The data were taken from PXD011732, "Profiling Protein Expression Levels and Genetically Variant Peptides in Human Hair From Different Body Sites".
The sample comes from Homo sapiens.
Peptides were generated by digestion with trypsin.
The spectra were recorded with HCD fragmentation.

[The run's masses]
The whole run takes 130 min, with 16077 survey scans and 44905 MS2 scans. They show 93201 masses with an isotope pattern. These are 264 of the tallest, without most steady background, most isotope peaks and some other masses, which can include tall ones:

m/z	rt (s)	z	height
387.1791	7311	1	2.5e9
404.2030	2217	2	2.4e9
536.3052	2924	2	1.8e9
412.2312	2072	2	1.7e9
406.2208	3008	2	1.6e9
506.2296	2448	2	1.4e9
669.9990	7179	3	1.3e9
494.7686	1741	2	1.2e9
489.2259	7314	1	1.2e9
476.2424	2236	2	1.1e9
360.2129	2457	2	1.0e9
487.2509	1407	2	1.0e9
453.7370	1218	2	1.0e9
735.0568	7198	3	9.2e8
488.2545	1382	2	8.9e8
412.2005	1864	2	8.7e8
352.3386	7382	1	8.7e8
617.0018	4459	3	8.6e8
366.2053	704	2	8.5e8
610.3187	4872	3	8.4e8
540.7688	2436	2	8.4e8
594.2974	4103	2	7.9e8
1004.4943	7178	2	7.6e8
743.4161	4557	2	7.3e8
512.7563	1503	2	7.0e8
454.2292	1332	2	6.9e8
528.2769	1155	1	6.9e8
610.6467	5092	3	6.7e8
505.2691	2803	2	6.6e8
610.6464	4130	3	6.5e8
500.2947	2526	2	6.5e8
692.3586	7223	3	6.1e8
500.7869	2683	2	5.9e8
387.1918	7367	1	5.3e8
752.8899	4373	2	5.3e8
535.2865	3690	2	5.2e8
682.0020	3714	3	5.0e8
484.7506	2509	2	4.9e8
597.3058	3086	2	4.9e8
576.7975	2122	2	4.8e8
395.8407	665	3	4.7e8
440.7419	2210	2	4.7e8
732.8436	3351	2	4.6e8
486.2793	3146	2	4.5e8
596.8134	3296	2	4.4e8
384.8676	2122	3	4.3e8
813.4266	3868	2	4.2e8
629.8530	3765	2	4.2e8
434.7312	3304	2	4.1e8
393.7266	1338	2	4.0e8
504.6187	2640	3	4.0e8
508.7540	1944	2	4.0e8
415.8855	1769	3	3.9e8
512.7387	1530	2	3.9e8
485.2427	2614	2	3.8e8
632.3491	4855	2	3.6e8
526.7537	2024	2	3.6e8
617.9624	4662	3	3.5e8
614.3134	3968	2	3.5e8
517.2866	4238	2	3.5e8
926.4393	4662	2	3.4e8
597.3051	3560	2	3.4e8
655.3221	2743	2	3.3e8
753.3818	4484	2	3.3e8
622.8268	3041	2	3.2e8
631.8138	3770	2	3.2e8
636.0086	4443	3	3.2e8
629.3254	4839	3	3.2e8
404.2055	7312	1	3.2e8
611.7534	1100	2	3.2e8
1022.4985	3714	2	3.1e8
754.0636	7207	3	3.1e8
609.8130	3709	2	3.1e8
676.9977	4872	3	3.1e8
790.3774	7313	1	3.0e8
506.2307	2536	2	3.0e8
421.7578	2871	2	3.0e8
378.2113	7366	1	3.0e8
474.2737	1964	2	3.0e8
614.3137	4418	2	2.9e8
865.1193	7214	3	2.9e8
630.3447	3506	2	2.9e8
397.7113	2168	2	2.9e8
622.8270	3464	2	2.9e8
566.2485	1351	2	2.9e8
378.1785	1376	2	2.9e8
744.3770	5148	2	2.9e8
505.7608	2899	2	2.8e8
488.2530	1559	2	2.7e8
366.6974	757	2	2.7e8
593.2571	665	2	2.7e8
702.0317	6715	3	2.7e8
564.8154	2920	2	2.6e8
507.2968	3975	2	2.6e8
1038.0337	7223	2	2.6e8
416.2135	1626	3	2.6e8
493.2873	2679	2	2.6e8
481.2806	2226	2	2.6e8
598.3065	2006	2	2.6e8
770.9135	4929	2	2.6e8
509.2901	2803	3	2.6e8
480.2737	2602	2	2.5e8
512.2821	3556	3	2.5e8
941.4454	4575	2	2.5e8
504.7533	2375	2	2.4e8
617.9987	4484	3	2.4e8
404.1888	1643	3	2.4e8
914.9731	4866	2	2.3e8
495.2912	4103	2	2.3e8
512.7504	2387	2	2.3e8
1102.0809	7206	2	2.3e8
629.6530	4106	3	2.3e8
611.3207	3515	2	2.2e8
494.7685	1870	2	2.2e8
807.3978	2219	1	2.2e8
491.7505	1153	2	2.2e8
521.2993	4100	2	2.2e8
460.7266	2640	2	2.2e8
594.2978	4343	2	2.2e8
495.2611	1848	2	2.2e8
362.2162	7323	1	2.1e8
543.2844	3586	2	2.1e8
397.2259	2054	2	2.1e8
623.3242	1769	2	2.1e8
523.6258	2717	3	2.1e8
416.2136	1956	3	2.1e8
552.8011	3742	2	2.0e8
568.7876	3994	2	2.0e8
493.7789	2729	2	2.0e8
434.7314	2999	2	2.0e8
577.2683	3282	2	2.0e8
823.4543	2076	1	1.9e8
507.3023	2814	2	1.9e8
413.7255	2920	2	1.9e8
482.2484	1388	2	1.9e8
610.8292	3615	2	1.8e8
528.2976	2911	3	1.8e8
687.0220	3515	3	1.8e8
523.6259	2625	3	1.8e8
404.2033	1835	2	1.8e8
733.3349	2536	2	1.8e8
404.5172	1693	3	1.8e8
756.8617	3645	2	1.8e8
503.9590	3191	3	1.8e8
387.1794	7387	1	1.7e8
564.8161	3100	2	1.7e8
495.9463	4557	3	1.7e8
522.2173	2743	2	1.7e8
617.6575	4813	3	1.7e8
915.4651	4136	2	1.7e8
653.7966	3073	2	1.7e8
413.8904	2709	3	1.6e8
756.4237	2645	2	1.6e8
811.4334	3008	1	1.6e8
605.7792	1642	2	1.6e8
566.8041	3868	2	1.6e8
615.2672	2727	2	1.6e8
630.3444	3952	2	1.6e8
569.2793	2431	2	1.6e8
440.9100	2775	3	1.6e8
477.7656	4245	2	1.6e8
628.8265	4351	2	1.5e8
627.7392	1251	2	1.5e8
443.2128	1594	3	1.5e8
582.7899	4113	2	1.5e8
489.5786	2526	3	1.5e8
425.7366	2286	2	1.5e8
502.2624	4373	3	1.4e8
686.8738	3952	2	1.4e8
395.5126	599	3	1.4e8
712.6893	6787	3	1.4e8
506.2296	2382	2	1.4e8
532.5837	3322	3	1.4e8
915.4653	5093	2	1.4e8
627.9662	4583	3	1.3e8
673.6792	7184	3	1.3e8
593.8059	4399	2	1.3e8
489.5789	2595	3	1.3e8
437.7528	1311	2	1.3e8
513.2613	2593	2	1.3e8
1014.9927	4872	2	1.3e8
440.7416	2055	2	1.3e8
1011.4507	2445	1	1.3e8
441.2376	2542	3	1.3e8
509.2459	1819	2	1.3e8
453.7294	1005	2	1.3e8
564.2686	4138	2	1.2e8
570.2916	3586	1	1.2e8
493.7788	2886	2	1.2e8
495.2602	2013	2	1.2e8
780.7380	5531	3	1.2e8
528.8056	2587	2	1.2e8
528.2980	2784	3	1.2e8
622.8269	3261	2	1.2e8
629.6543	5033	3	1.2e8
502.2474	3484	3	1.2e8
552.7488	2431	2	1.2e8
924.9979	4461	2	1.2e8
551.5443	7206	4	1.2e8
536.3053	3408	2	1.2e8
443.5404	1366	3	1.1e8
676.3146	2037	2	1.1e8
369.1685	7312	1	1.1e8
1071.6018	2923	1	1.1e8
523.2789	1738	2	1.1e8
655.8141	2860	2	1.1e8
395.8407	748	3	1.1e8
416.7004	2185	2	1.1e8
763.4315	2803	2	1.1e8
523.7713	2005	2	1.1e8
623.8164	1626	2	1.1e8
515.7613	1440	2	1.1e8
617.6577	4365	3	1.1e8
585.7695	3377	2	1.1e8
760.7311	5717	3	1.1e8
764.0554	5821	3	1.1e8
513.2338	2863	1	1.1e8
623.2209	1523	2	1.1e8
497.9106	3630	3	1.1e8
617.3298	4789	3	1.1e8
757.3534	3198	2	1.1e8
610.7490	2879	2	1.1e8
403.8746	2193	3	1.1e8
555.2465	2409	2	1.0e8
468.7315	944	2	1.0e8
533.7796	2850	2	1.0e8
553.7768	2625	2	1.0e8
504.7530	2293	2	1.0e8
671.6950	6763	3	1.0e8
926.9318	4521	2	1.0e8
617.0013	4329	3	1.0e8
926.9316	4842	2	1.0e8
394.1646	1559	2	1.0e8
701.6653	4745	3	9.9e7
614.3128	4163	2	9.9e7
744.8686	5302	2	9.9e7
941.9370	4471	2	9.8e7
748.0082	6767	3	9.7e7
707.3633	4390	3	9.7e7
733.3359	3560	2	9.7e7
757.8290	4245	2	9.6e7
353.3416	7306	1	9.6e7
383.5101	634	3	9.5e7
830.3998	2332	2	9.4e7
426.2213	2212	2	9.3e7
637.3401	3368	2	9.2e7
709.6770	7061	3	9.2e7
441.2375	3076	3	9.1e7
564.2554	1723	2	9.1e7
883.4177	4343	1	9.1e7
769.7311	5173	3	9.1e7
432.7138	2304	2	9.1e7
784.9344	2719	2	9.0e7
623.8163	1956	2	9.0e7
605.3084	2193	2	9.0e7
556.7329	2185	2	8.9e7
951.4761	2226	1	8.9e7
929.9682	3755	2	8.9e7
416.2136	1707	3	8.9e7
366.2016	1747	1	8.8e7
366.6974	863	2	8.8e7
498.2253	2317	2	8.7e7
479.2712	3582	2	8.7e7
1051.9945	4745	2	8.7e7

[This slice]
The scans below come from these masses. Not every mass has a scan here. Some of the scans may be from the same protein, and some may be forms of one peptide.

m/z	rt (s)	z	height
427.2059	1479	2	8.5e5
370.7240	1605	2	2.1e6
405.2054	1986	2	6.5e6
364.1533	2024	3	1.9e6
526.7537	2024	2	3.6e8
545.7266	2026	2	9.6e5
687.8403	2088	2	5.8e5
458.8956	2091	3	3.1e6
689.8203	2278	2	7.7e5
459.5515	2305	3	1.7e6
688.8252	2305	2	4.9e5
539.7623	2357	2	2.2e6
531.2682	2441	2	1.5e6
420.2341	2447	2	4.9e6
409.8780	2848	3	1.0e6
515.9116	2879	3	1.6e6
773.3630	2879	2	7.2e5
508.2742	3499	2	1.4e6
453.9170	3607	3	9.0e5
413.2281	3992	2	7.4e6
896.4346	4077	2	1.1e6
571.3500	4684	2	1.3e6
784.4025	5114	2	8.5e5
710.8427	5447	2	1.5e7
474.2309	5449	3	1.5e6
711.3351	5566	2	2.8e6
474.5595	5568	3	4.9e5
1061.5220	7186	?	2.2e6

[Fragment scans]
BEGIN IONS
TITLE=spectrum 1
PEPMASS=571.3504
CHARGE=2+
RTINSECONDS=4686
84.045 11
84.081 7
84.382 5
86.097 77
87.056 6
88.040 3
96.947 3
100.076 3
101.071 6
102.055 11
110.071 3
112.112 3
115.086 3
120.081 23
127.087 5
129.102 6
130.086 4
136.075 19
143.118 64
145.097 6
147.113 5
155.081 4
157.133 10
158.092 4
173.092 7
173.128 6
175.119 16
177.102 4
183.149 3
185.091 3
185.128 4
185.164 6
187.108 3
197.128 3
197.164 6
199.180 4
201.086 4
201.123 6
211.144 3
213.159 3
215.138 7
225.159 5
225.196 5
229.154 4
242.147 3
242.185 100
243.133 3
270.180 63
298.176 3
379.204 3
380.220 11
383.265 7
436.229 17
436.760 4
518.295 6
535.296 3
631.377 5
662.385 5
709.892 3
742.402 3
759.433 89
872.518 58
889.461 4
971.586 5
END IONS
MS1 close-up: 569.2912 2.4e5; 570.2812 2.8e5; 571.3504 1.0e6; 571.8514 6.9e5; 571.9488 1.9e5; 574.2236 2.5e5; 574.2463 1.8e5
Ion assignments:
y1: 175.119
y6: 662.385
y7: 759.433
y7++: 380.220
y8: 872.518
y8++: 436.760
y9: 971.586
b2: 270.180
b3: 383.265
y1-NH3: 158.092
y7-NH3: 742.402
a1: 143.118
a2: 242.185
int(SL-CO): 173.128
int(LP-CO): 183.149
int(PS): 185.091
int(VL-CO): 185.164
int(SL): 201.123
int(LP): 211.144
int(VL): 213.159
int(LPS): 298.176
imm. L/I: 86.097
Top hit: [Carbamidomethyl]-LVLPSLISSR
Assignment confidence: 0.80
Close rivals: something unlisted 0.20
Source protein: Methanethiol oxidase (SELENBP1, Q13228), if the peptide is right

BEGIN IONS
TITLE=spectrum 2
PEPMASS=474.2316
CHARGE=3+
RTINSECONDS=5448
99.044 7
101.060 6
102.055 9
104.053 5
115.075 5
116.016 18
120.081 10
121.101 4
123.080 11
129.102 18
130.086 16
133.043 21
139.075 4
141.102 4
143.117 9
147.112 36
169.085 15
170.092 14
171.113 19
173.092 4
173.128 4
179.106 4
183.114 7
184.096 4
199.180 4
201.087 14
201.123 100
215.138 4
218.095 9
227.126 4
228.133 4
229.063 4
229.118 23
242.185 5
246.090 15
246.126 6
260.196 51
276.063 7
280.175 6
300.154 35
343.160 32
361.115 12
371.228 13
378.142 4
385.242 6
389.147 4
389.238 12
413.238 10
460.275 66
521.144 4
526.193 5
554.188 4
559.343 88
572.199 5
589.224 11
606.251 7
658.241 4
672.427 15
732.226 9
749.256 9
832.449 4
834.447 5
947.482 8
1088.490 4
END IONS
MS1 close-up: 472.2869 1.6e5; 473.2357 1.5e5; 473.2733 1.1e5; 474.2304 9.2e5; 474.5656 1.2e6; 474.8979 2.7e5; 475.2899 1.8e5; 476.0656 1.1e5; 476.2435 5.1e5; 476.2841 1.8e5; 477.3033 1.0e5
Ion assignments:
y1: 147.112
y2: 260.196
y3: 389.238
y4: 460.275
y5: 559.343
y5++: 280.175
y6: 672.427
y7: 832.449
y8: 947.482
b2: 229.118
b3: 343.160
b5: 589.224
b6: 749.256
y1-H2O: 129.102
y1-NH3: 130.086
y2-H2O: 242.185
y3-H2O: 371.228
b5-NH3: 572.199
b6-NH3: 732.226
a2: 201.123
int(VA-CO): 143.117
int(VA): 171.113
int(AE-CO): 173.092
int(AE): 201.087
int(NM-CO): 218.095
int(LN): 228.133
int(NM): 246.090
int(DC[Carbamidomethyl]): 276.063
int(VAE): 300.154
int(NMD): 361.115
int(DC[Carbamidomethyl]I): 389.147
int(IVAE): 413.238
int(NMDC[Carbamidomethyl]): 521.144
imm. E: 102.055
imm. M: 104.053
imm. C(cam): 133.043
Top hit: DLNMDC[Carbamidomethyl]IVAEIK
Assignment confidence: 0.99
Source protein: Keratin, type II cuticular Hb3 (KRT83, P78385) (or a close relative)

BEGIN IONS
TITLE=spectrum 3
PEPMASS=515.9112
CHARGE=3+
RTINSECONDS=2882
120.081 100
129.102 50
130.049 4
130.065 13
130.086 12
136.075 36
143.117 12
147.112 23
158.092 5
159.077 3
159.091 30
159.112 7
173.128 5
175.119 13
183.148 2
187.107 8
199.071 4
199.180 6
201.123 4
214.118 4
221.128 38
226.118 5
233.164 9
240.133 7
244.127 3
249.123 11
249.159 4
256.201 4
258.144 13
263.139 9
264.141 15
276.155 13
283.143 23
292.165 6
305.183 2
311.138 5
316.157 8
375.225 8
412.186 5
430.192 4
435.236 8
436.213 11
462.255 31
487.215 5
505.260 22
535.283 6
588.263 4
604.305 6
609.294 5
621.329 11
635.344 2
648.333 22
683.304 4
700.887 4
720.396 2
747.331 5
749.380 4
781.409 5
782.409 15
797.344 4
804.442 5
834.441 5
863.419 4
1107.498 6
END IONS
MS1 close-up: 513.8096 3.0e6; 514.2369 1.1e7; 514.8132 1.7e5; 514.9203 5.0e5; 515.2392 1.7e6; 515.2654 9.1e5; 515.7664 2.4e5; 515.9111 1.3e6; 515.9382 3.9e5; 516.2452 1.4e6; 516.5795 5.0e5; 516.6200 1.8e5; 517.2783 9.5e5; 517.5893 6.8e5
Ion assignments:
y1: 147.112
y2: 276.155
y3: 375.225
y4: 462.255
y5: 648.333
y6: 749.380
y8: 863.419
y10: 1107.498
b2: 311.138
b5: 683.304
b7: 797.344
y1-H2O: 129.102
y1-NH3: 130.086
y2-H2O: 258.144
y5-NH3++: 316.157
y11-H2O++: 609.294
a2: 283.143
int(GT): 159.077
int(SV-CO): 159.112
int(SV): 187.107
int(KN[Deamidated]): 244.127
int(YK): 292.165
int(KN[Deamidated]EG): 430.192
imm. F: 120.081
imm. Y: 136.075
imm. W: 159.091
Top hit: FYKN[Deamidated]EGGTWSVEK
Assignment confidence: 0.95
Source protein: Methanethiol oxidase (SELENBP1, Q13228)

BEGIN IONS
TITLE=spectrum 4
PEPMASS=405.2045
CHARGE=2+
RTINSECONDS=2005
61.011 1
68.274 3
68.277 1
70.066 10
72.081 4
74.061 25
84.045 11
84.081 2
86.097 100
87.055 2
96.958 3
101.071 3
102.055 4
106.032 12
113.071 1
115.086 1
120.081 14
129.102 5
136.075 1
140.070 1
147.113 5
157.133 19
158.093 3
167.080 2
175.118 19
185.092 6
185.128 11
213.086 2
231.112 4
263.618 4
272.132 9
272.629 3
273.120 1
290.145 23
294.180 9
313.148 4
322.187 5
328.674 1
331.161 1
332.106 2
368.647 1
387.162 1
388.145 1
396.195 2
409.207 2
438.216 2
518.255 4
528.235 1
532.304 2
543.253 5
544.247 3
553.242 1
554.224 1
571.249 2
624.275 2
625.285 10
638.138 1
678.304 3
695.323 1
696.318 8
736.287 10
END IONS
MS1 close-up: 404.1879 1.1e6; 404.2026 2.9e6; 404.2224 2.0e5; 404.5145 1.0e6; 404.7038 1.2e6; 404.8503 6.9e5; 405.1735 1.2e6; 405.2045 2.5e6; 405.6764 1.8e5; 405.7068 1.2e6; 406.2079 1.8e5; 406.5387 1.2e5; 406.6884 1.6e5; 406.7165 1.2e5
Ion assignments:
y1: 147.113
y2: 294.180
y3: 409.207
y5: 625.285
y5++: 313.148
y6: 696.318
b2: 185.128
y1-H2O: 129.102
y6-H2O: 678.304
a2: 157.133
prec-H2O++: 396.195
int(TDD): 332.106
imm. T: 74.061
imm. K-NH3: 84.081
imm. L/I: 86.097
imm. F: 120.081
Top hit: LATDDFK
Assignment confidence: 0.95
Source protein: Keratin, type I cytoskeletal 40 (KRT40, Q6A162) (or a close relative)

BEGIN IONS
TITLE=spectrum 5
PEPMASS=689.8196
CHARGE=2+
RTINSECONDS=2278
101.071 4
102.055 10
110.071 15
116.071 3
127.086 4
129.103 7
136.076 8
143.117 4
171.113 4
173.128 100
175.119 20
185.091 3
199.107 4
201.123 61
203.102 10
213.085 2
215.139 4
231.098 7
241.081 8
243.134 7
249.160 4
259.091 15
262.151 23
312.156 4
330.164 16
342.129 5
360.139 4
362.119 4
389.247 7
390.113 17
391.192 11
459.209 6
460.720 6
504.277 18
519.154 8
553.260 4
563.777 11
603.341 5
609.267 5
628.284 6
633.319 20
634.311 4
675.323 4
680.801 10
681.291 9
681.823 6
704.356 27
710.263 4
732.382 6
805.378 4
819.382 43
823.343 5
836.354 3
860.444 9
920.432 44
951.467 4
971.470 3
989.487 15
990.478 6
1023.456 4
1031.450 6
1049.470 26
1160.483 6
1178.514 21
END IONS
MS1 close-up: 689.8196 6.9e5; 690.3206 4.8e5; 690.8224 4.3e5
Ion assignments:
y1: 175.119
y2: 262.151
y3: 391.192
y4: 504.277
y5: 633.319
y6: 704.356
y7: 819.382
y8: 920.432
y8++: 460.720
y9: 1049.470
y10: 1178.514
b2: 201.123
b3: 330.164
b4: 459.209
b3-H2O: 312.156
a2: 173.128
int(ET-CO): 203.102
int(ET-H2O): 213.085
int(LE-CO): 215.139
int(ET): 231.098
int(EE-H2O): 241.081
int(LE): 243.134
int(EE): 259.091
int(EET-H2O): 342.129
int(EET): 360.139
imm. E: 102.055
Top hit: SLEETN[Deamidated]AELESR
Assignment confidence: 0.99
Source protein: Keratin, type I cytoskeletal 40 (KRT40, Q6A162) (or a close relative)

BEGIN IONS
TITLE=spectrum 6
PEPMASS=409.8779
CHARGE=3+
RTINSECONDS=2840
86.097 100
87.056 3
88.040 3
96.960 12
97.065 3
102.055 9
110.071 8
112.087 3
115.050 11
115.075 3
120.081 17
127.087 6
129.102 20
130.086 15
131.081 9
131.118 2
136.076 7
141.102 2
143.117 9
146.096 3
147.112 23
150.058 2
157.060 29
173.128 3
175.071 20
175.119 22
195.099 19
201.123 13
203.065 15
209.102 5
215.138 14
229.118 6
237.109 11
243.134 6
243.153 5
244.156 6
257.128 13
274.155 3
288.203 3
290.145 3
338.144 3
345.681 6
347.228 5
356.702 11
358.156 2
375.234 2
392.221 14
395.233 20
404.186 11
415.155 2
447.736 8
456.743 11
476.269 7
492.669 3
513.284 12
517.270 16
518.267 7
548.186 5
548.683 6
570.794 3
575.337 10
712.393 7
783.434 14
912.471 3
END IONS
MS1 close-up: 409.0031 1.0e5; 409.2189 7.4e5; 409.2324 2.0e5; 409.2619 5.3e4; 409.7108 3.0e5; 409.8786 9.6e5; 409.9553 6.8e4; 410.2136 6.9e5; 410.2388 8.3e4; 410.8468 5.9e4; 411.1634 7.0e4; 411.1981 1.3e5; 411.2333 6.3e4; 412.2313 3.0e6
Ion assignments:
y1: 147.112
y3: 347.228
y4: 476.269
y5: 575.337
y6: 712.393
y6++: 356.702
y7: 783.434
y7++: 392.221
y8: 912.471
y8++: 456.743
y9++: 513.284
y10++: 570.794
b2: 203.065
y1-H2O: 129.102
y1-NH3: 130.086
y8-H2O++: 447.736
a2: 175.071
int(SL-CO): 173.128
int(SL): 201.123
int(AH): 209.102
int(LE-CO): 215.138
int(DL): 229.118
int(LE): 243.134
int(EAH): 338.144
imm. L/I: 86.097
imm. D: 88.040
imm. E: 102.055
imm. H: 110.071
Top hit: SDLEAHVESLK
Assignment confidence: 0.99
Source protein: Keratin, type I cytoskeletal 40 (KRT40, Q6A162) (or a close relative)

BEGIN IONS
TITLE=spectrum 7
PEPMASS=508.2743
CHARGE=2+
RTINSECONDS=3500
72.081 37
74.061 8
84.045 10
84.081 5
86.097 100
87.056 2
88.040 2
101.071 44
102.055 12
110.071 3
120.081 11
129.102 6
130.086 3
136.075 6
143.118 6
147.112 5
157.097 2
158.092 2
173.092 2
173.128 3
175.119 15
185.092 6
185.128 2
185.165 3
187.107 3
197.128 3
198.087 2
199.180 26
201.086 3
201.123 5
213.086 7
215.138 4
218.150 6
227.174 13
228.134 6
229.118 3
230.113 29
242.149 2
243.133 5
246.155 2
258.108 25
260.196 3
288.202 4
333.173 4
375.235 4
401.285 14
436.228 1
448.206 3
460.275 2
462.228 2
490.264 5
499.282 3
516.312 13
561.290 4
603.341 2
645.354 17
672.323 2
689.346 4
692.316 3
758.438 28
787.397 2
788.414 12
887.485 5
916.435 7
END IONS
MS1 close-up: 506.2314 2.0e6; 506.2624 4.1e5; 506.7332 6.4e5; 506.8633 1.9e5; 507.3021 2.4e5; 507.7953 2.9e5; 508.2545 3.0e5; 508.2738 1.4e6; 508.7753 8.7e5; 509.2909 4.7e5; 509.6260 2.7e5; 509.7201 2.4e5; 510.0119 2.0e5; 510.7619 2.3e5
Ion assignments:
y1: 175.119
y2: 288.202
y3: 401.285
y4: 516.312
y5: 645.354
y6: 758.438
b2: 258.108
y1-NH3: 158.092
y4-NH3: 499.282
a1: 102.055
a2: 230.113
int(LL-CO): 199.180
int(N[Deamidated]L-CO): 201.123
int(IE-CO): 215.138
int(LL): 227.174
int(N[Deamidated]L): 229.118
int(QI): 242.149
int(IE): 243.133
imm. E-H2O: 84.045
imm. L/I: 86.097
imm. Q: 101.071
Top hit: EQIEN[Deamidated]LLR
Assignment confidence: 0.98
Source protein: Glucose 1,6-bisphosphate synthase (PGM2L1, Q6PCE3)

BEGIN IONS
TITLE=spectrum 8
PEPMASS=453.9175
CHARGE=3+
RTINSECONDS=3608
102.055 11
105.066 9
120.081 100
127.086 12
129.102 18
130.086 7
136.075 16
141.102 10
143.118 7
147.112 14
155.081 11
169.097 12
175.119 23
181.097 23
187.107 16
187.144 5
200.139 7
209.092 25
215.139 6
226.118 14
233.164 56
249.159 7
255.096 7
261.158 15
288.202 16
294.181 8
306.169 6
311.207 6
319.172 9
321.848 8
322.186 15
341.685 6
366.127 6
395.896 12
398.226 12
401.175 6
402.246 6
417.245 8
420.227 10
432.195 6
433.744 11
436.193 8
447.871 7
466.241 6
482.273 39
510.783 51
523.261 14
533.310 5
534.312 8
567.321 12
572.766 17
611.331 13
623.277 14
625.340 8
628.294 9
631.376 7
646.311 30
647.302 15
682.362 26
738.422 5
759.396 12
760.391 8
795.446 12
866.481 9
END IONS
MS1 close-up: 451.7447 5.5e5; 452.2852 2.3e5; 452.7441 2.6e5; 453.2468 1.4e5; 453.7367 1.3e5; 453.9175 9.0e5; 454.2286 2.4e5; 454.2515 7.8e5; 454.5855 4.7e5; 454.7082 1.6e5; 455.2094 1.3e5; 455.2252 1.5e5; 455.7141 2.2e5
Ion assignments:
y1: 175.119
y2: 288.202
y3: 417.245
y4: 611.331
y4++: 306.169
y5: 682.362
y5++: 341.685
y6: 795.446
y6++: 398.226
y7: 866.481
y7++: 433.744
y8++: 482.273
y9++: 510.783
y10++: 567.321
b2-H2O: 209.092
a1: 102.055
int(GPA): 226.118
Top hit: EPLGPALAH[Carbamidomethyl]ELR
Assignment confidence: 0.90
Source protein: Methanethiol oxidase (SELENBP1, Q13228)

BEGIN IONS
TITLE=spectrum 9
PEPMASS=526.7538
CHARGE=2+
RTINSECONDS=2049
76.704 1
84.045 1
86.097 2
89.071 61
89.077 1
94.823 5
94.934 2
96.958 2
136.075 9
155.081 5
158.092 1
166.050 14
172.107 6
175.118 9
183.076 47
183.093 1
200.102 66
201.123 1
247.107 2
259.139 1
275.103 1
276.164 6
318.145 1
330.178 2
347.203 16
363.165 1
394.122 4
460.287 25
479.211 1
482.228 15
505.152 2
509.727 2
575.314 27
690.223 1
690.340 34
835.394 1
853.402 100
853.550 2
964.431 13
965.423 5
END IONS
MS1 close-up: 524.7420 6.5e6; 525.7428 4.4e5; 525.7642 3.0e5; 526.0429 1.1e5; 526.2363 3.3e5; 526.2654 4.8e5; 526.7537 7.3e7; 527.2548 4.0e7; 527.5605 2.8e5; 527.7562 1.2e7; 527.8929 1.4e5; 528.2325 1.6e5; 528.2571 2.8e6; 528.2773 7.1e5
Ion assignments:
y1: 175.118
y2: 276.164
y3: 347.203
y4: 460.287
y5: 575.314
y6: 690.340
y7: 853.402
b2: 200.102
b3: 363.165
y1-NH3: 158.092
y2-NH3: 259.139
y3-NH3: 330.178
y7-H2O: 835.394
y8-NH3: 964.431
y8-H2O++: 482.228
b2-NH3: 183.076
a2: 172.107
int(YDD): 394.122
imm. Q-NH3: 84.045
imm. L/I: 86.097
imm. Y: 136.075
Top hit: AQYDDIATR
Assignment confidence: 0.99
Source protein: Keratin, type II cuticular Hb3 (KRT83, P78385) (or a close relative)

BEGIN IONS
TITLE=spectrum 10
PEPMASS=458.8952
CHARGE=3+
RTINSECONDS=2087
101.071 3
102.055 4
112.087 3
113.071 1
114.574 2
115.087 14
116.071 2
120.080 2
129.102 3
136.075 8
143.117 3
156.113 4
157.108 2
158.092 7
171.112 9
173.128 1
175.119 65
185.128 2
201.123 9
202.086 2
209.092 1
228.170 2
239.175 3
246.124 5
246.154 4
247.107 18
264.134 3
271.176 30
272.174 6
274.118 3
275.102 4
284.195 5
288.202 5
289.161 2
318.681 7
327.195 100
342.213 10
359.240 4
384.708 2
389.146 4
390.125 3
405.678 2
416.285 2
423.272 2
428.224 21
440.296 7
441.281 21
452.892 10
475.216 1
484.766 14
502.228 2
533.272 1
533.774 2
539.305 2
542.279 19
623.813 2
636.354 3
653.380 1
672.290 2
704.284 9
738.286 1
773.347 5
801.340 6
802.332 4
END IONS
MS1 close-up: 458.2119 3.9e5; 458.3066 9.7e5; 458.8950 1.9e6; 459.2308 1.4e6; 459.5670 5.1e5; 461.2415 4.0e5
Ion assignments:
y1: 175.119
y2: 272.174
y5: 653.380
y5++: 327.195
y6++: 384.708
y7++: 428.224
y8++: 484.766
y9++: 542.279
y10++: 623.813
y1-H2O: 157.108
y1-NH3: 158.092
y4-NH3: 539.305
y5-NH3: 636.354
y5-NH3++: 318.681
y9-H2O++: 533.272
b2-H2O: 274.118
b2-NH3: 275.102
b3-H2O: 389.146
b3-NH3: 390.125
b4-H2O: 502.228
b6-H2O: 704.284
b7-H2O: 801.340
a1: 101.071
a2: 264.134
prec-H2O+++: 452.892
int(IS-CO): 173.128
int(IS): 201.123
imm. R-NH3: 112.087
imm. Y: 136.075
y9-H2O++ M+1: 533.774
Top hit: QYDISDPQRPR
Assignment confidence: 0.99
Source protein: Methanethiol oxidase (SELENBP1, Q13228)

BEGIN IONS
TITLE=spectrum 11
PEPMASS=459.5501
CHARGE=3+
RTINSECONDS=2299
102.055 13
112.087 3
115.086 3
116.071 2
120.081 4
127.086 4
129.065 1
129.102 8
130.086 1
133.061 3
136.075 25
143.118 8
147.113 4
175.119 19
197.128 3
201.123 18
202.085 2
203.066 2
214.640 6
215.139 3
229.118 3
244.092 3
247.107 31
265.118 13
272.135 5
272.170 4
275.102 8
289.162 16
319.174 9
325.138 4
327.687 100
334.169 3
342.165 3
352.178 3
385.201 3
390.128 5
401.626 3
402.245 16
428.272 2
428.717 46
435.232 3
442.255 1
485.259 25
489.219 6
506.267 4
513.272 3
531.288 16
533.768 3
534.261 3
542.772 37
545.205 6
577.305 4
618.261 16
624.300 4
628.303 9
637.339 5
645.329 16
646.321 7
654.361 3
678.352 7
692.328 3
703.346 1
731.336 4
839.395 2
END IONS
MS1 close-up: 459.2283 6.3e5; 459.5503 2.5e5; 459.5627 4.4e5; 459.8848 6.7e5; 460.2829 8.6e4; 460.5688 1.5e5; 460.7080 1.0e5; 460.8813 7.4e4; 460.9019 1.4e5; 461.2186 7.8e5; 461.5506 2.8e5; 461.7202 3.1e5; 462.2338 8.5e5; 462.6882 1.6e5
Ion assignments:
y1: 175.119
y2: 272.170
y3: 428.272
y3++: 214.640
y5: 654.361
y5++: 327.687
y6++: 385.201
y7++: 428.717
y8++: 485.259
y9++: 542.772
y10++: 624.300
y5-NH3: 637.339
y5-NH3++: 319.174
y7-NH3: 839.395
y9-H2O++: 533.768
y9-NH3++: 534.261
b2-H2O: 275.102
b3-H2O: 390.128
a1: 102.055
a2: 265.118
int(IS): 201.123
int(SD): 203.066
int(DI): 229.118
imm. R-NH3: 112.087
imm. Y: 136.075
Top hit: Q[Deamidated]YDISDPQ[Deamidated]RPR
Assignment confidence: 0.98
Source protein: Methanethiol oxidase (SELENBP1, Q13228)

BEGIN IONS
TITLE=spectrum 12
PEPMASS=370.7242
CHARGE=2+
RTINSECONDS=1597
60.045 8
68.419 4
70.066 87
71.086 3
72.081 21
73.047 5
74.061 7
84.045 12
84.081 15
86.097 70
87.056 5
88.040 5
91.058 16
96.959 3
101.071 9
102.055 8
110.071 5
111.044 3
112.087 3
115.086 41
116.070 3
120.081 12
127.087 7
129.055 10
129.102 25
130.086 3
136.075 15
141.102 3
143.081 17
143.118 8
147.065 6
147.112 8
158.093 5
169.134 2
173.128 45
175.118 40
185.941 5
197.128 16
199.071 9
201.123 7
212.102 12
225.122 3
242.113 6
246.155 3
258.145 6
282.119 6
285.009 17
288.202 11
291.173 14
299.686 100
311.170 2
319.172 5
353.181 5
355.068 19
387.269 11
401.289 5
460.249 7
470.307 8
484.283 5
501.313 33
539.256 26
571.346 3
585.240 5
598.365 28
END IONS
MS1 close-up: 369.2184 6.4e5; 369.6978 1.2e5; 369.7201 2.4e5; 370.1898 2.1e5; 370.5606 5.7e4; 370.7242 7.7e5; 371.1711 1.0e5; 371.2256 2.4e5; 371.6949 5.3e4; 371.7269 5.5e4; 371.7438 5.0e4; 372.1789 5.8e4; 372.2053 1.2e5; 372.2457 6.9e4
Ion assignments:
y1: 175.118
y2: 288.202
y3: 387.269
y4: 501.313
y5: 598.365
y5++: 299.686
b2: 143.081
y1-NH3: 158.093
y4-NH3: 484.283
y5-NH3++: 291.173
a2: 115.086
int(PN): 212.102
int(PNV): 311.170
imm. P: 70.066
imm. V: 72.081
imm. L/I: 86.097
imm. N: 87.056
imm. R-NH3: 112.087
Top hit: AAPNVLR
Assignment confidence: 0.98
Source protein: Methanethiol oxidase (SELENBP1, Q13228)

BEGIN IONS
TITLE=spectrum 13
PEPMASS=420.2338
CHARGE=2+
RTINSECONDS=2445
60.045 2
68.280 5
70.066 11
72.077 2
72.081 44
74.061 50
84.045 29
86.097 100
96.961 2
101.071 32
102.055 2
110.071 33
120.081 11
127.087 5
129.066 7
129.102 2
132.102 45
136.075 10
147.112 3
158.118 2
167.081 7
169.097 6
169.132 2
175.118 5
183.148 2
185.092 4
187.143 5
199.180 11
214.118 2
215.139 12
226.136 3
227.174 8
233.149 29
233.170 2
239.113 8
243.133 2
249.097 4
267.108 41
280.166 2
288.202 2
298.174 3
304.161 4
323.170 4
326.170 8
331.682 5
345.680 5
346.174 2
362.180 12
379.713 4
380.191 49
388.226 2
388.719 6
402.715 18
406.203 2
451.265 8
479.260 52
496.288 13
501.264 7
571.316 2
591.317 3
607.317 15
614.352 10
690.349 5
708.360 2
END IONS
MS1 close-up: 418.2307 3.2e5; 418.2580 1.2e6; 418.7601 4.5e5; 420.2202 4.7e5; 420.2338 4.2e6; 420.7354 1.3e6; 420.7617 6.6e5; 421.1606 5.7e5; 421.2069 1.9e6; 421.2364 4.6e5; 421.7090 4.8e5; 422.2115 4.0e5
Ion assignments:
y1: 132.102
y2: 233.149
b2: 267.108
b3: 380.191
b4: 479.260
b5: 607.317
b5++: 304.161
b6: 708.360
y2-H2O: 215.139
b2-H2O: 249.097
b3-H2O: 362.180
b6-H2O: 690.349
b6-H2O++: 345.680
b6-NH3++: 346.174
a2: 239.113
a4: 451.265
int(EI): 243.133
imm. V: 72.081
imm. T: 74.061
imm. E-H2O: 84.045
imm. L/I: 86.097
imm. Q: 101.071
imm. E: 102.055
imm. H: 110.071
Top hit: HEIVQTL
Assignment confidence: 0.95
Source protein: Methanethiol oxidase (SELENBP1, Q13228)

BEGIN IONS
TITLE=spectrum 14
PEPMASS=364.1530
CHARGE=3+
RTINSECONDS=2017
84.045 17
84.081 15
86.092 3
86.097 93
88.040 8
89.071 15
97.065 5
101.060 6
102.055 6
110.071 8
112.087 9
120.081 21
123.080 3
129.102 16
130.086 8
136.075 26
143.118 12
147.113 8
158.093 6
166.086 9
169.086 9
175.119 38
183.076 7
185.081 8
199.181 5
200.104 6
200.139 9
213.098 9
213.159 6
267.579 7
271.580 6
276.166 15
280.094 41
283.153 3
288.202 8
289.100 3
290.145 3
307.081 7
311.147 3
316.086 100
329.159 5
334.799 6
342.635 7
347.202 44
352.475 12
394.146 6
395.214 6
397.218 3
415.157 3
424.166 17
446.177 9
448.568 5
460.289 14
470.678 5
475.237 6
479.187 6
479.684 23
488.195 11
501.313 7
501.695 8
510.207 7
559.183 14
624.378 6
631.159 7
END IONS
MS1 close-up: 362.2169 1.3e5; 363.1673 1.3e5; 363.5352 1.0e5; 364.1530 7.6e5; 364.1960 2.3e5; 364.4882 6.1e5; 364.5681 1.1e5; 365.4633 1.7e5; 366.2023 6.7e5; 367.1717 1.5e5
Compared with scan 9, the neutral mass is about 37.94 Da heavier. Shared peaks include scan 9's b2, y1, y2, y3 and y4.
Ion assignments:
y1: 175.119
y2: 276.166
y3: 347.202
y4: 460.289
y7++: 446.177
y8++: 510.207
b2: 200.104
b5: 631.159
y1-NH3: 158.093
y8-NH3++: 501.695
b2-NH3: 183.076
imm. Q-NH3: 84.045
imm. L/I: 86.097
imm. D: 88.040
imm. R-NH3: 112.087
imm. Y: 136.075
Top hit: AQYDDIATR plus a calcium ion in place of two protons (+37.947 Da), site not determined
Assignment confidence: 0.90
Source protein: Keratin, type II cuticular Hb3 (KRT83, P78385) (or a close relative)

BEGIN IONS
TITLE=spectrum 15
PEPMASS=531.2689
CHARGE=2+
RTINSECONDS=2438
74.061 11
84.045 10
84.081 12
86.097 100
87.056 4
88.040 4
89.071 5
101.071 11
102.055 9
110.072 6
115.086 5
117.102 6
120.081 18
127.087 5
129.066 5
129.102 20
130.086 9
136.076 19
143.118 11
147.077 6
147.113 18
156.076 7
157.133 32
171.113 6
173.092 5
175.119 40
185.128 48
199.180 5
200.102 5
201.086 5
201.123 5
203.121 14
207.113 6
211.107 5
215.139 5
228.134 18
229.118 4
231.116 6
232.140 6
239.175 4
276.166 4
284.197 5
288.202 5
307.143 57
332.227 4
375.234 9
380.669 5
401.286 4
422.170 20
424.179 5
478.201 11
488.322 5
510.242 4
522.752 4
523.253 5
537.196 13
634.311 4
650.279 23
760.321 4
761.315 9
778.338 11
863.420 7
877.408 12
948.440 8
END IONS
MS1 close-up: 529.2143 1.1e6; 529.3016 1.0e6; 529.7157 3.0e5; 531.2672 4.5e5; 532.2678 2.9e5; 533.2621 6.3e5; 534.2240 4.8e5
Ion assignments:
y1: 147.113
y2: 307.143
y3: 422.170
y4: 537.196
y5: 650.279
y6: 778.338
y7: 877.408
y8: 948.440
b2: 185.128
b3: 284.197
y1-H2O: 129.102
y1-NH3: 130.086
y6-H2O: 760.321
y6-NH3: 761.315
y6-H2O++: 380.669
a2: 157.133
prec-NH3++: 522.752
int(AV-CO): 143.118
int(AV): 171.113
int(LD-CO): 201.123
int(VQ): 228.134
int(LD): 229.118
imm. Q-NH3: 84.045
imm. K-NH3: 84.081
imm. L/I: 86.097
imm. D: 88.040
imm. Q: 101.071
prec-NH3++ M+1: 523.253
Top hit: LAVQLDN[Deamidated]C[Carbamidomethyl]K
Assignment confidence: 0.99
Source protein: Keratin, type I cytoskeletal 40 (KRT40, Q6A162) (or a close relative)

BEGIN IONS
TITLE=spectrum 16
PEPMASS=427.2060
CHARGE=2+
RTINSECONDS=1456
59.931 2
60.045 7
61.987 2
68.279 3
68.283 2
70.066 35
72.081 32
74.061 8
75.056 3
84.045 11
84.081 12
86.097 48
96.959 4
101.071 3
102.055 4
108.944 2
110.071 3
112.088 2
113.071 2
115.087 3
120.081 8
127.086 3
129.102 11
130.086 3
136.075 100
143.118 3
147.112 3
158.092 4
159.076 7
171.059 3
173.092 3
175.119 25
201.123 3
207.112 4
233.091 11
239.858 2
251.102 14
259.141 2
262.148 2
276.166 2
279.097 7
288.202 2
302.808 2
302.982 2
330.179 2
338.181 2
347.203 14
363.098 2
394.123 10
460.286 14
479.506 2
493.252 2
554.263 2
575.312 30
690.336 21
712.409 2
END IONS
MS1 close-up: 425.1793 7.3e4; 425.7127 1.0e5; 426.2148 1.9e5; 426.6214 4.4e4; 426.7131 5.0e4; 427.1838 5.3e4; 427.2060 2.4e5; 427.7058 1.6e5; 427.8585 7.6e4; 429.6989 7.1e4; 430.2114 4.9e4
Relative to scan 9, this peptide measures about 199.10 Da lighter. The peaks in common include that scan's y1, y2, y3, y4, y5 and y6.
Ion assignments:
y1: 175.119
y2: 276.166
y3: 347.203
y4: 460.286
y5: 575.312
y6: 690.336
b2: 279.097
b3: 394.123
y1-NH3: 158.092
y2-NH3: 259.141
y3-NH3: 330.179
a2: 251.102
int(AT): 173.092
imm. T: 74.061
imm. L/I: 86.097
imm. R-NH3: 112.088
imm. Y: 136.075
Top hit: YDDIATR
Assignment confidence: 0.99
Source protein: Keratin, type II cuticular Hb3 (KRT83, P78385) (or a close relative)

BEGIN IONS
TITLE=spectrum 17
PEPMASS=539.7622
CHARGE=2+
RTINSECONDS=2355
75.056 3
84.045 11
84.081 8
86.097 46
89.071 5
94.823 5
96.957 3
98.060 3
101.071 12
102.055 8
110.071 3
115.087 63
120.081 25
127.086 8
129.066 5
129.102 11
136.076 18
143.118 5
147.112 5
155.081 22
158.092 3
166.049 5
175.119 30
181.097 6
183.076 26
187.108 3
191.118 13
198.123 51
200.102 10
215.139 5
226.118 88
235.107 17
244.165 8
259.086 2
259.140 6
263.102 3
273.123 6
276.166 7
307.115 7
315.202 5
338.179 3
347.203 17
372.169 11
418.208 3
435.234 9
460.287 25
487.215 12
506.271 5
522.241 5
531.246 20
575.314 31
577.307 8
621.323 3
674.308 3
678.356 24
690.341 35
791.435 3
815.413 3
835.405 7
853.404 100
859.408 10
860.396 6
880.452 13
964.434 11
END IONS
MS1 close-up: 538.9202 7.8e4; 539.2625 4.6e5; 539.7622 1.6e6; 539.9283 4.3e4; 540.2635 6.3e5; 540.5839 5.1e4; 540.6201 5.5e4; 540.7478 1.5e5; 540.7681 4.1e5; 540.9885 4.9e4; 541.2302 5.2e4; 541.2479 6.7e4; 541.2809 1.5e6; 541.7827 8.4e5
Relative to scan 9, this peptide measures about 26.02 Da heavier. Recurring here: scan 9's y1, y2, y3, y4, y5, y6 and y7. Moved by the same mass: scan 9's b2 to 226.118.
Ion assignments:
y1: 175.119
y2: 276.166
y3: 347.203
y4: 460.287
y5: 575.314
y6: 690.341
y7: 853.404
b1: 98.060
b2: 226.118
y1-NH3: 158.092
y2-NH3: 259.140
y8-NH3: 964.434
a2: 198.123
prec-NH3++: 531.246
imm. Q-NH3: 84.045
imm. L/I: 86.097
imm. Q: 101.071
imm. Y: 136.076
Top hit: [Delta:H(2)C(2)]-AQYDDIATR
Assignment confidence: 0.85
Close rivals: something unlisted 0.15
Source protein: Keratin, type II cuticular Hb3 (KRT83, P78385) (or a close relative)

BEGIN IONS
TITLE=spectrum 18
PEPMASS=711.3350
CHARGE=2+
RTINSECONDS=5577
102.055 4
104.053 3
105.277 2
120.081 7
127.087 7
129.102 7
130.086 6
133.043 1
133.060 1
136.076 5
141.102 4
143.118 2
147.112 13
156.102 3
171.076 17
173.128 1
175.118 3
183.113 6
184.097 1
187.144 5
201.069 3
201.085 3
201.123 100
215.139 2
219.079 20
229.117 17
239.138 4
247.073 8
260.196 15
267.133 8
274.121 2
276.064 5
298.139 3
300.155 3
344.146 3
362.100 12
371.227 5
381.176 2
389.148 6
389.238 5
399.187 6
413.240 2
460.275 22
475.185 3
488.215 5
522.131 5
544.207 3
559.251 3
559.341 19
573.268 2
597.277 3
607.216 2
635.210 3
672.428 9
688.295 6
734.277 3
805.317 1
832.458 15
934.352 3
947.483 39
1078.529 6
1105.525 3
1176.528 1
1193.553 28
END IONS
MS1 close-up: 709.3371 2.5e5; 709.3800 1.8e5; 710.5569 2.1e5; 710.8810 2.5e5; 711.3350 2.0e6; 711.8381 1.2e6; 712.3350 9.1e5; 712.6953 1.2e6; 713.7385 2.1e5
Against scan 2, the neutral mass is about 0.98 Da heavier. Shared peaks include scan 2's y1, y2, y3, y4, y5, y6, y7 and y8. Shifted by that mass: scan 2's b3 to 344.146.
Ion assignments:
y1: 147.112
y2: 260.196
y3: 389.238
y4: 460.275
y5: 559.341
y6: 672.428
y7: 832.458
y8: 947.483
y9: 1078.529
y10: 1193.553
y10++: 597.277
b2: 229.117
b3: 344.146
b4: 475.185
y1-H2O: 129.102
y1-NH3: 130.086
y3-H2O: 371.227
y10-NH3: 1176.528
a2: 201.123
int(AE): 201.085
int(N[Deamidated]M-CO): 219.079
int(N[Deamidated]M): 247.073
int(C[Carbamidomethyl]I): 274.121
int(DC[Carbamidomethyl]): 276.064
int(VAE): 300.155
int(N[Deamidated]MD): 362.100
int(DC[Carbamidomethyl]I): 389.148
int(IVAE): 413.240
int(DC[Carbamidomethyl]IV): 488.215
int(N[Deamidated]MDC[Carbamidomethyl]): 522.131
imm. E: 102.055
imm. M: 104.053
imm. C(cam): 133.043
Top hit: DLN[Deamidated]MDC[Carbamidomethyl]IVAEIK
Assignment confidence: 0.99
Source protein: Keratin, type II cuticular Hb3 (KRT83, P78385) (or a close relative)

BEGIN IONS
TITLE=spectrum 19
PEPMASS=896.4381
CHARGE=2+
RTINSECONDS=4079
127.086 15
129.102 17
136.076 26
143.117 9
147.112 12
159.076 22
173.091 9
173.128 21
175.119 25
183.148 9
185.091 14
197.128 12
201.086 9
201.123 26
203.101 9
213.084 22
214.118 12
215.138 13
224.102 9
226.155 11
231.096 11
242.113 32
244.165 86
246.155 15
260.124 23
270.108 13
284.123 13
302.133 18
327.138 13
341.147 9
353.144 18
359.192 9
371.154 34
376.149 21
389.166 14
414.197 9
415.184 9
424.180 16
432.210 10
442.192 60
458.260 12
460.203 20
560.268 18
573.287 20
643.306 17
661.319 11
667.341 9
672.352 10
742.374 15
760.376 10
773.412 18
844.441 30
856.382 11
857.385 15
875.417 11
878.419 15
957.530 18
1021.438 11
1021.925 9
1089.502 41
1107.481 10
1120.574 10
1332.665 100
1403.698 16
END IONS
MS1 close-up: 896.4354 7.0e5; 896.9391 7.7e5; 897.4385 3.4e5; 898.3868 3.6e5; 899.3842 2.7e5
Ion assignments:
y1: 147.112
y2: 244.165
y3: 359.192
y4: 458.260
y5: 573.287
y6: 672.352
y8: 844.441
y9: 957.530
y12: 1332.665
y13: 1403.698
b2: 159.076
b3: 260.124
b4: 389.166
b5: 460.203
y1-H2O: 129.102
y2-H2O: 226.155
b3-H2O: 242.113
b4-H2O: 371.154
b5-H2O: 442.192
a5: 432.210
int(AT): 173.091
int(TV-CO): 173.128
int(EA): 201.086
int(TV): 201.123
int(TE-CO): 203.101
int(TE): 231.096
int(APD): 284.123
int(TEA): 302.133
int(PDY): 376.149
int(PDYLA): 560.268
int(PDYLAT): 661.319
imm. Y: 136.076
Top hit: TGTEAPDYLATVDVDPK
Assignment confidence: 0.99
Source protein: Methanethiol oxidase (SELENBP1, Q13228)

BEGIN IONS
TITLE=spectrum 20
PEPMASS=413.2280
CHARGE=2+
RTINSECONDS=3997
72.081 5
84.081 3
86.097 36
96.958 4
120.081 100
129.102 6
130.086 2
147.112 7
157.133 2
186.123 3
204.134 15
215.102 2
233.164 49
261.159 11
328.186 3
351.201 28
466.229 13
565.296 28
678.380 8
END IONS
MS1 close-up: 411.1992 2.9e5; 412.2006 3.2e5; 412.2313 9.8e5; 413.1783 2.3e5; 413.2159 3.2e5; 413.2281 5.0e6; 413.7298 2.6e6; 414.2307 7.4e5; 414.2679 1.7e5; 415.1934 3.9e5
Ion assignments:
y1: 147.112
y2: 204.134
y3: 351.201
y4: 466.229
y5: 565.296
y6: 678.380
b2: 261.159
y1-H2O: 129.102
y1-NH3: 130.086
y2-H2O: 186.123
a2: 233.164
int(VD): 215.102
int(LVD): 328.186
imm. V: 72.081
imm. K-NH3: 84.081
imm. L/I: 86.097
imm. F: 120.081
Top hit: FLVDFGK
Assignment confidence: 0.99
Source protein: Methanethiol oxidase (SELENBP1, Q13228)

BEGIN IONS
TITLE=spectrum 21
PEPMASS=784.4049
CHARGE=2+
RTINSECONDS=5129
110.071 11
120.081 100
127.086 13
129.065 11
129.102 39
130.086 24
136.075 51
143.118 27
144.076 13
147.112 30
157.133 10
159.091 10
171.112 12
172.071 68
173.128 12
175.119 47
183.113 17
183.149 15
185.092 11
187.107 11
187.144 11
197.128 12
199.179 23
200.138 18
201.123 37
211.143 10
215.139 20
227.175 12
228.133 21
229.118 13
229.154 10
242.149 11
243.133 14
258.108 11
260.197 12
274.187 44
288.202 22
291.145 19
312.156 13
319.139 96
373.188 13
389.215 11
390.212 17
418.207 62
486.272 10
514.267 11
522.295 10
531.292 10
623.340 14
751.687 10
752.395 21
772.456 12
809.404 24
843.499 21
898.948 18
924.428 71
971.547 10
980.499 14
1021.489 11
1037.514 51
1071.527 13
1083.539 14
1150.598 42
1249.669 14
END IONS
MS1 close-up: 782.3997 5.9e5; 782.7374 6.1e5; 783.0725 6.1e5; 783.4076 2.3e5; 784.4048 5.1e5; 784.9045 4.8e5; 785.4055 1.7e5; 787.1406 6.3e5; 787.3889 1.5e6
Ion assignments:
y1: 147.112
y4: 522.295
y5: 623.340
y7: 809.404
y8: 924.428
y9: 1037.514
y10: 1150.598
y11: 1249.669
b2: 172.071
b3: 319.139
b4: 418.207
b5: 531.292
y1-H2O: 129.102
y1-NH3: 130.086
y2-NH3: 229.154
a2: 144.076
a3: 291.145
a4: 390.212
int(LL-CO): 199.179
int(LD-CO): 201.123
int(LL): 227.175
int(LD): 229.118
imm. F: 120.081
Top hit: [Carbamidomethyl]-GGFVLLDGETFEVK
Assignment confidence: 0.70
Close rivals: something unlisted 0.30
Source protein: Methanethiol oxidase (SELENBP1, Q13228), if the peptide is right

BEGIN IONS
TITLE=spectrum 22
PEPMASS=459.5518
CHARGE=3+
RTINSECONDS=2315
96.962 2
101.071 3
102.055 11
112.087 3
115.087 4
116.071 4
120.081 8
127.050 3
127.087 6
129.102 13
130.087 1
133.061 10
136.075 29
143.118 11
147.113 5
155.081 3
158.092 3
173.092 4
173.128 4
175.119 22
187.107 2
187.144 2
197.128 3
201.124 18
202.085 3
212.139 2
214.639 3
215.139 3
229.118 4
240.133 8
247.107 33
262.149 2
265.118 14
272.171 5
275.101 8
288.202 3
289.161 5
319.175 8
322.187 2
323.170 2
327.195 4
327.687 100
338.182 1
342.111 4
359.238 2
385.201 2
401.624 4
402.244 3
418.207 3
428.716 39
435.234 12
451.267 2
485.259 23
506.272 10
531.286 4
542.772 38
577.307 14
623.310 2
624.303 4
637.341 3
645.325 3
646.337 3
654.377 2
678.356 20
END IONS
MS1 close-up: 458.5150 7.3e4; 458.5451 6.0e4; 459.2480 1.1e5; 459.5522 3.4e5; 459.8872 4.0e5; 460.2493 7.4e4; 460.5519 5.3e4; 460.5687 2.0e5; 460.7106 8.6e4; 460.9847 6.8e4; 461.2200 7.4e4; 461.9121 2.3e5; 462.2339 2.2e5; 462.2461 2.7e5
Same precursor as scan 11 and at about the same time. Recurring here: that scan's y2, y3++, y5++, y6++, y7++, y8++, y9++ and y10++.
Ion assignments:
y1: 175.119
y2: 272.171
y3++: 214.639
y5++: 327.687
y6++: 385.201
y7++: 428.716
y8++: 485.259
y9++: 542.772
y10++: 624.303
y1-NH3: 158.092
y5-NH3: 637.341
y5-NH3++: 319.175
b2-H2O: 275.101
a1: 102.055
a2: 265.118
int(IS-CO): 173.128
int(IS): 201.124
int(DI): 229.118
imm. R-NH3: 112.087
imm. Y: 136.075
Top hit: Q[Deamidated]YDISDPQ[Deamidated]RPR
Assignment confidence: 0.99
Source protein: Methanethiol oxidase (SELENBP1, Q13228)

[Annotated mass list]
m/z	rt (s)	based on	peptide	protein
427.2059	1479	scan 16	YDDIATR	KRT83 (or a close relative)
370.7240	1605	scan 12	AAPNVLR	SELENBP1
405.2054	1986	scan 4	LATDDFK	KRT40 (or a close relative)
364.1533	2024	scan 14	AQYDDIATR and a calcium ion in place of two protons (+37.947 Da), position not fixed by the fragments	KRT83 (or a close relative)
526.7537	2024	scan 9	AQYDDIATR	KRT83 (or a close relative)
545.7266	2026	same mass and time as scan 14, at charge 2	AQYDDIATR with a calcium ion in place of two protons (+37.947 Da); the site is not settled	KRT83 (or a close relative)
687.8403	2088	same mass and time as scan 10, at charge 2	QYDISDPQRPR	SELENBP1
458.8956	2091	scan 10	QYDISDPQRPR	SELENBP1
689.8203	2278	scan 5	SLEETN[Deamidated]AELESR	KRT40 (or a close relative)
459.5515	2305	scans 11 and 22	Q[Deamidated]YDISDPQ[Deamidated]RPR	SELENBP1
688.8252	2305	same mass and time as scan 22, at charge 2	Q[Deamidated]YDISDPQ[Deamidated]RPR	SELENBP1
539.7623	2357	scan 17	[Delta:H(2)C(2)]-AQYDDIATR	KRT83 (or a close relative)
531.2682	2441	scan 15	LAVQLDN[Deamidated]C[Carbamidomethyl]K	KRT40 (or a close relative)
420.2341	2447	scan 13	HEIVQTL	SELENBP1
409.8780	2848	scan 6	SDLEAHVESLK	KRT40 (or a close relative)
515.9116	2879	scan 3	FYKN[Deamidated]EGGTWSVEK	SELENBP1
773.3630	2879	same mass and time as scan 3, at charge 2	FYKN[Deamidated]EGGTWSVEK	SELENBP1
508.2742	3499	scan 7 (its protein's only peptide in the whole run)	EQIEN[Deamidated]LLR	PGM2L1 (rests on one peptide)
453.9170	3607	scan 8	EPLGPALAH[Carbamidomethyl]ELR	SELENBP1
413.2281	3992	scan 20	FLVDFGK	SELENBP1
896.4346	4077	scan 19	TGTEAPDYLATVDVDPK	SELENBP1
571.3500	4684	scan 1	[Carbamidomethyl]-LVLPSLISSR (uncertain)	SELENBP1, if the peptide is right
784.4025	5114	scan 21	[Carbamidomethyl]-GGFVLLDGETFEVK (uncertain)	SELENBP1, if the peptide is right
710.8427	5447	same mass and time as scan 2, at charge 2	DLNMDC[Carbamidomethyl]IVAEIK	KRT83 (or a close relative)
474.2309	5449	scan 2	DLNMDC[Carbamidomethyl]IVAEIK	KRT83 (or a close relative)
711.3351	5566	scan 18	DLN[Deamidated]MDC[Carbamidomethyl]IVAEIK	KRT83 (or a close relative)
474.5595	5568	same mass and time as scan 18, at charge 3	DLN[Deamidated]MDC[Carbamidomethyl]IVAEIK	KRT83 (or a close relative)
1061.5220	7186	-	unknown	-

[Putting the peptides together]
- Scans 2, 9, 14, 16, 17 and 18: 3 peptides of Keratin, type II cuticular Hb3 (KRT83, P78385). These scans cover residues 273-293 of its 493 residues. 2 of the peptides could also come from a close relative.
- Scans 3, 8, 10, 11, 12, 13, 19, 20 and 22: 7 peptides of Methanethiol oxidase (SELENBP1, Q13228). These scans cover residues 36-52, 205-211, 236-242, 277-289, 334-344 and 442-460 of its 472 residues. Scans 1 and 21 may belong here too.
- Scans 4, 5, 6 and 15: 4 peptides of Keratin, type I cytoskeletal 40 (KRT40, Q6A162). These scans cover residues 109-120, 160-175 and 207-217 of its 431 residues.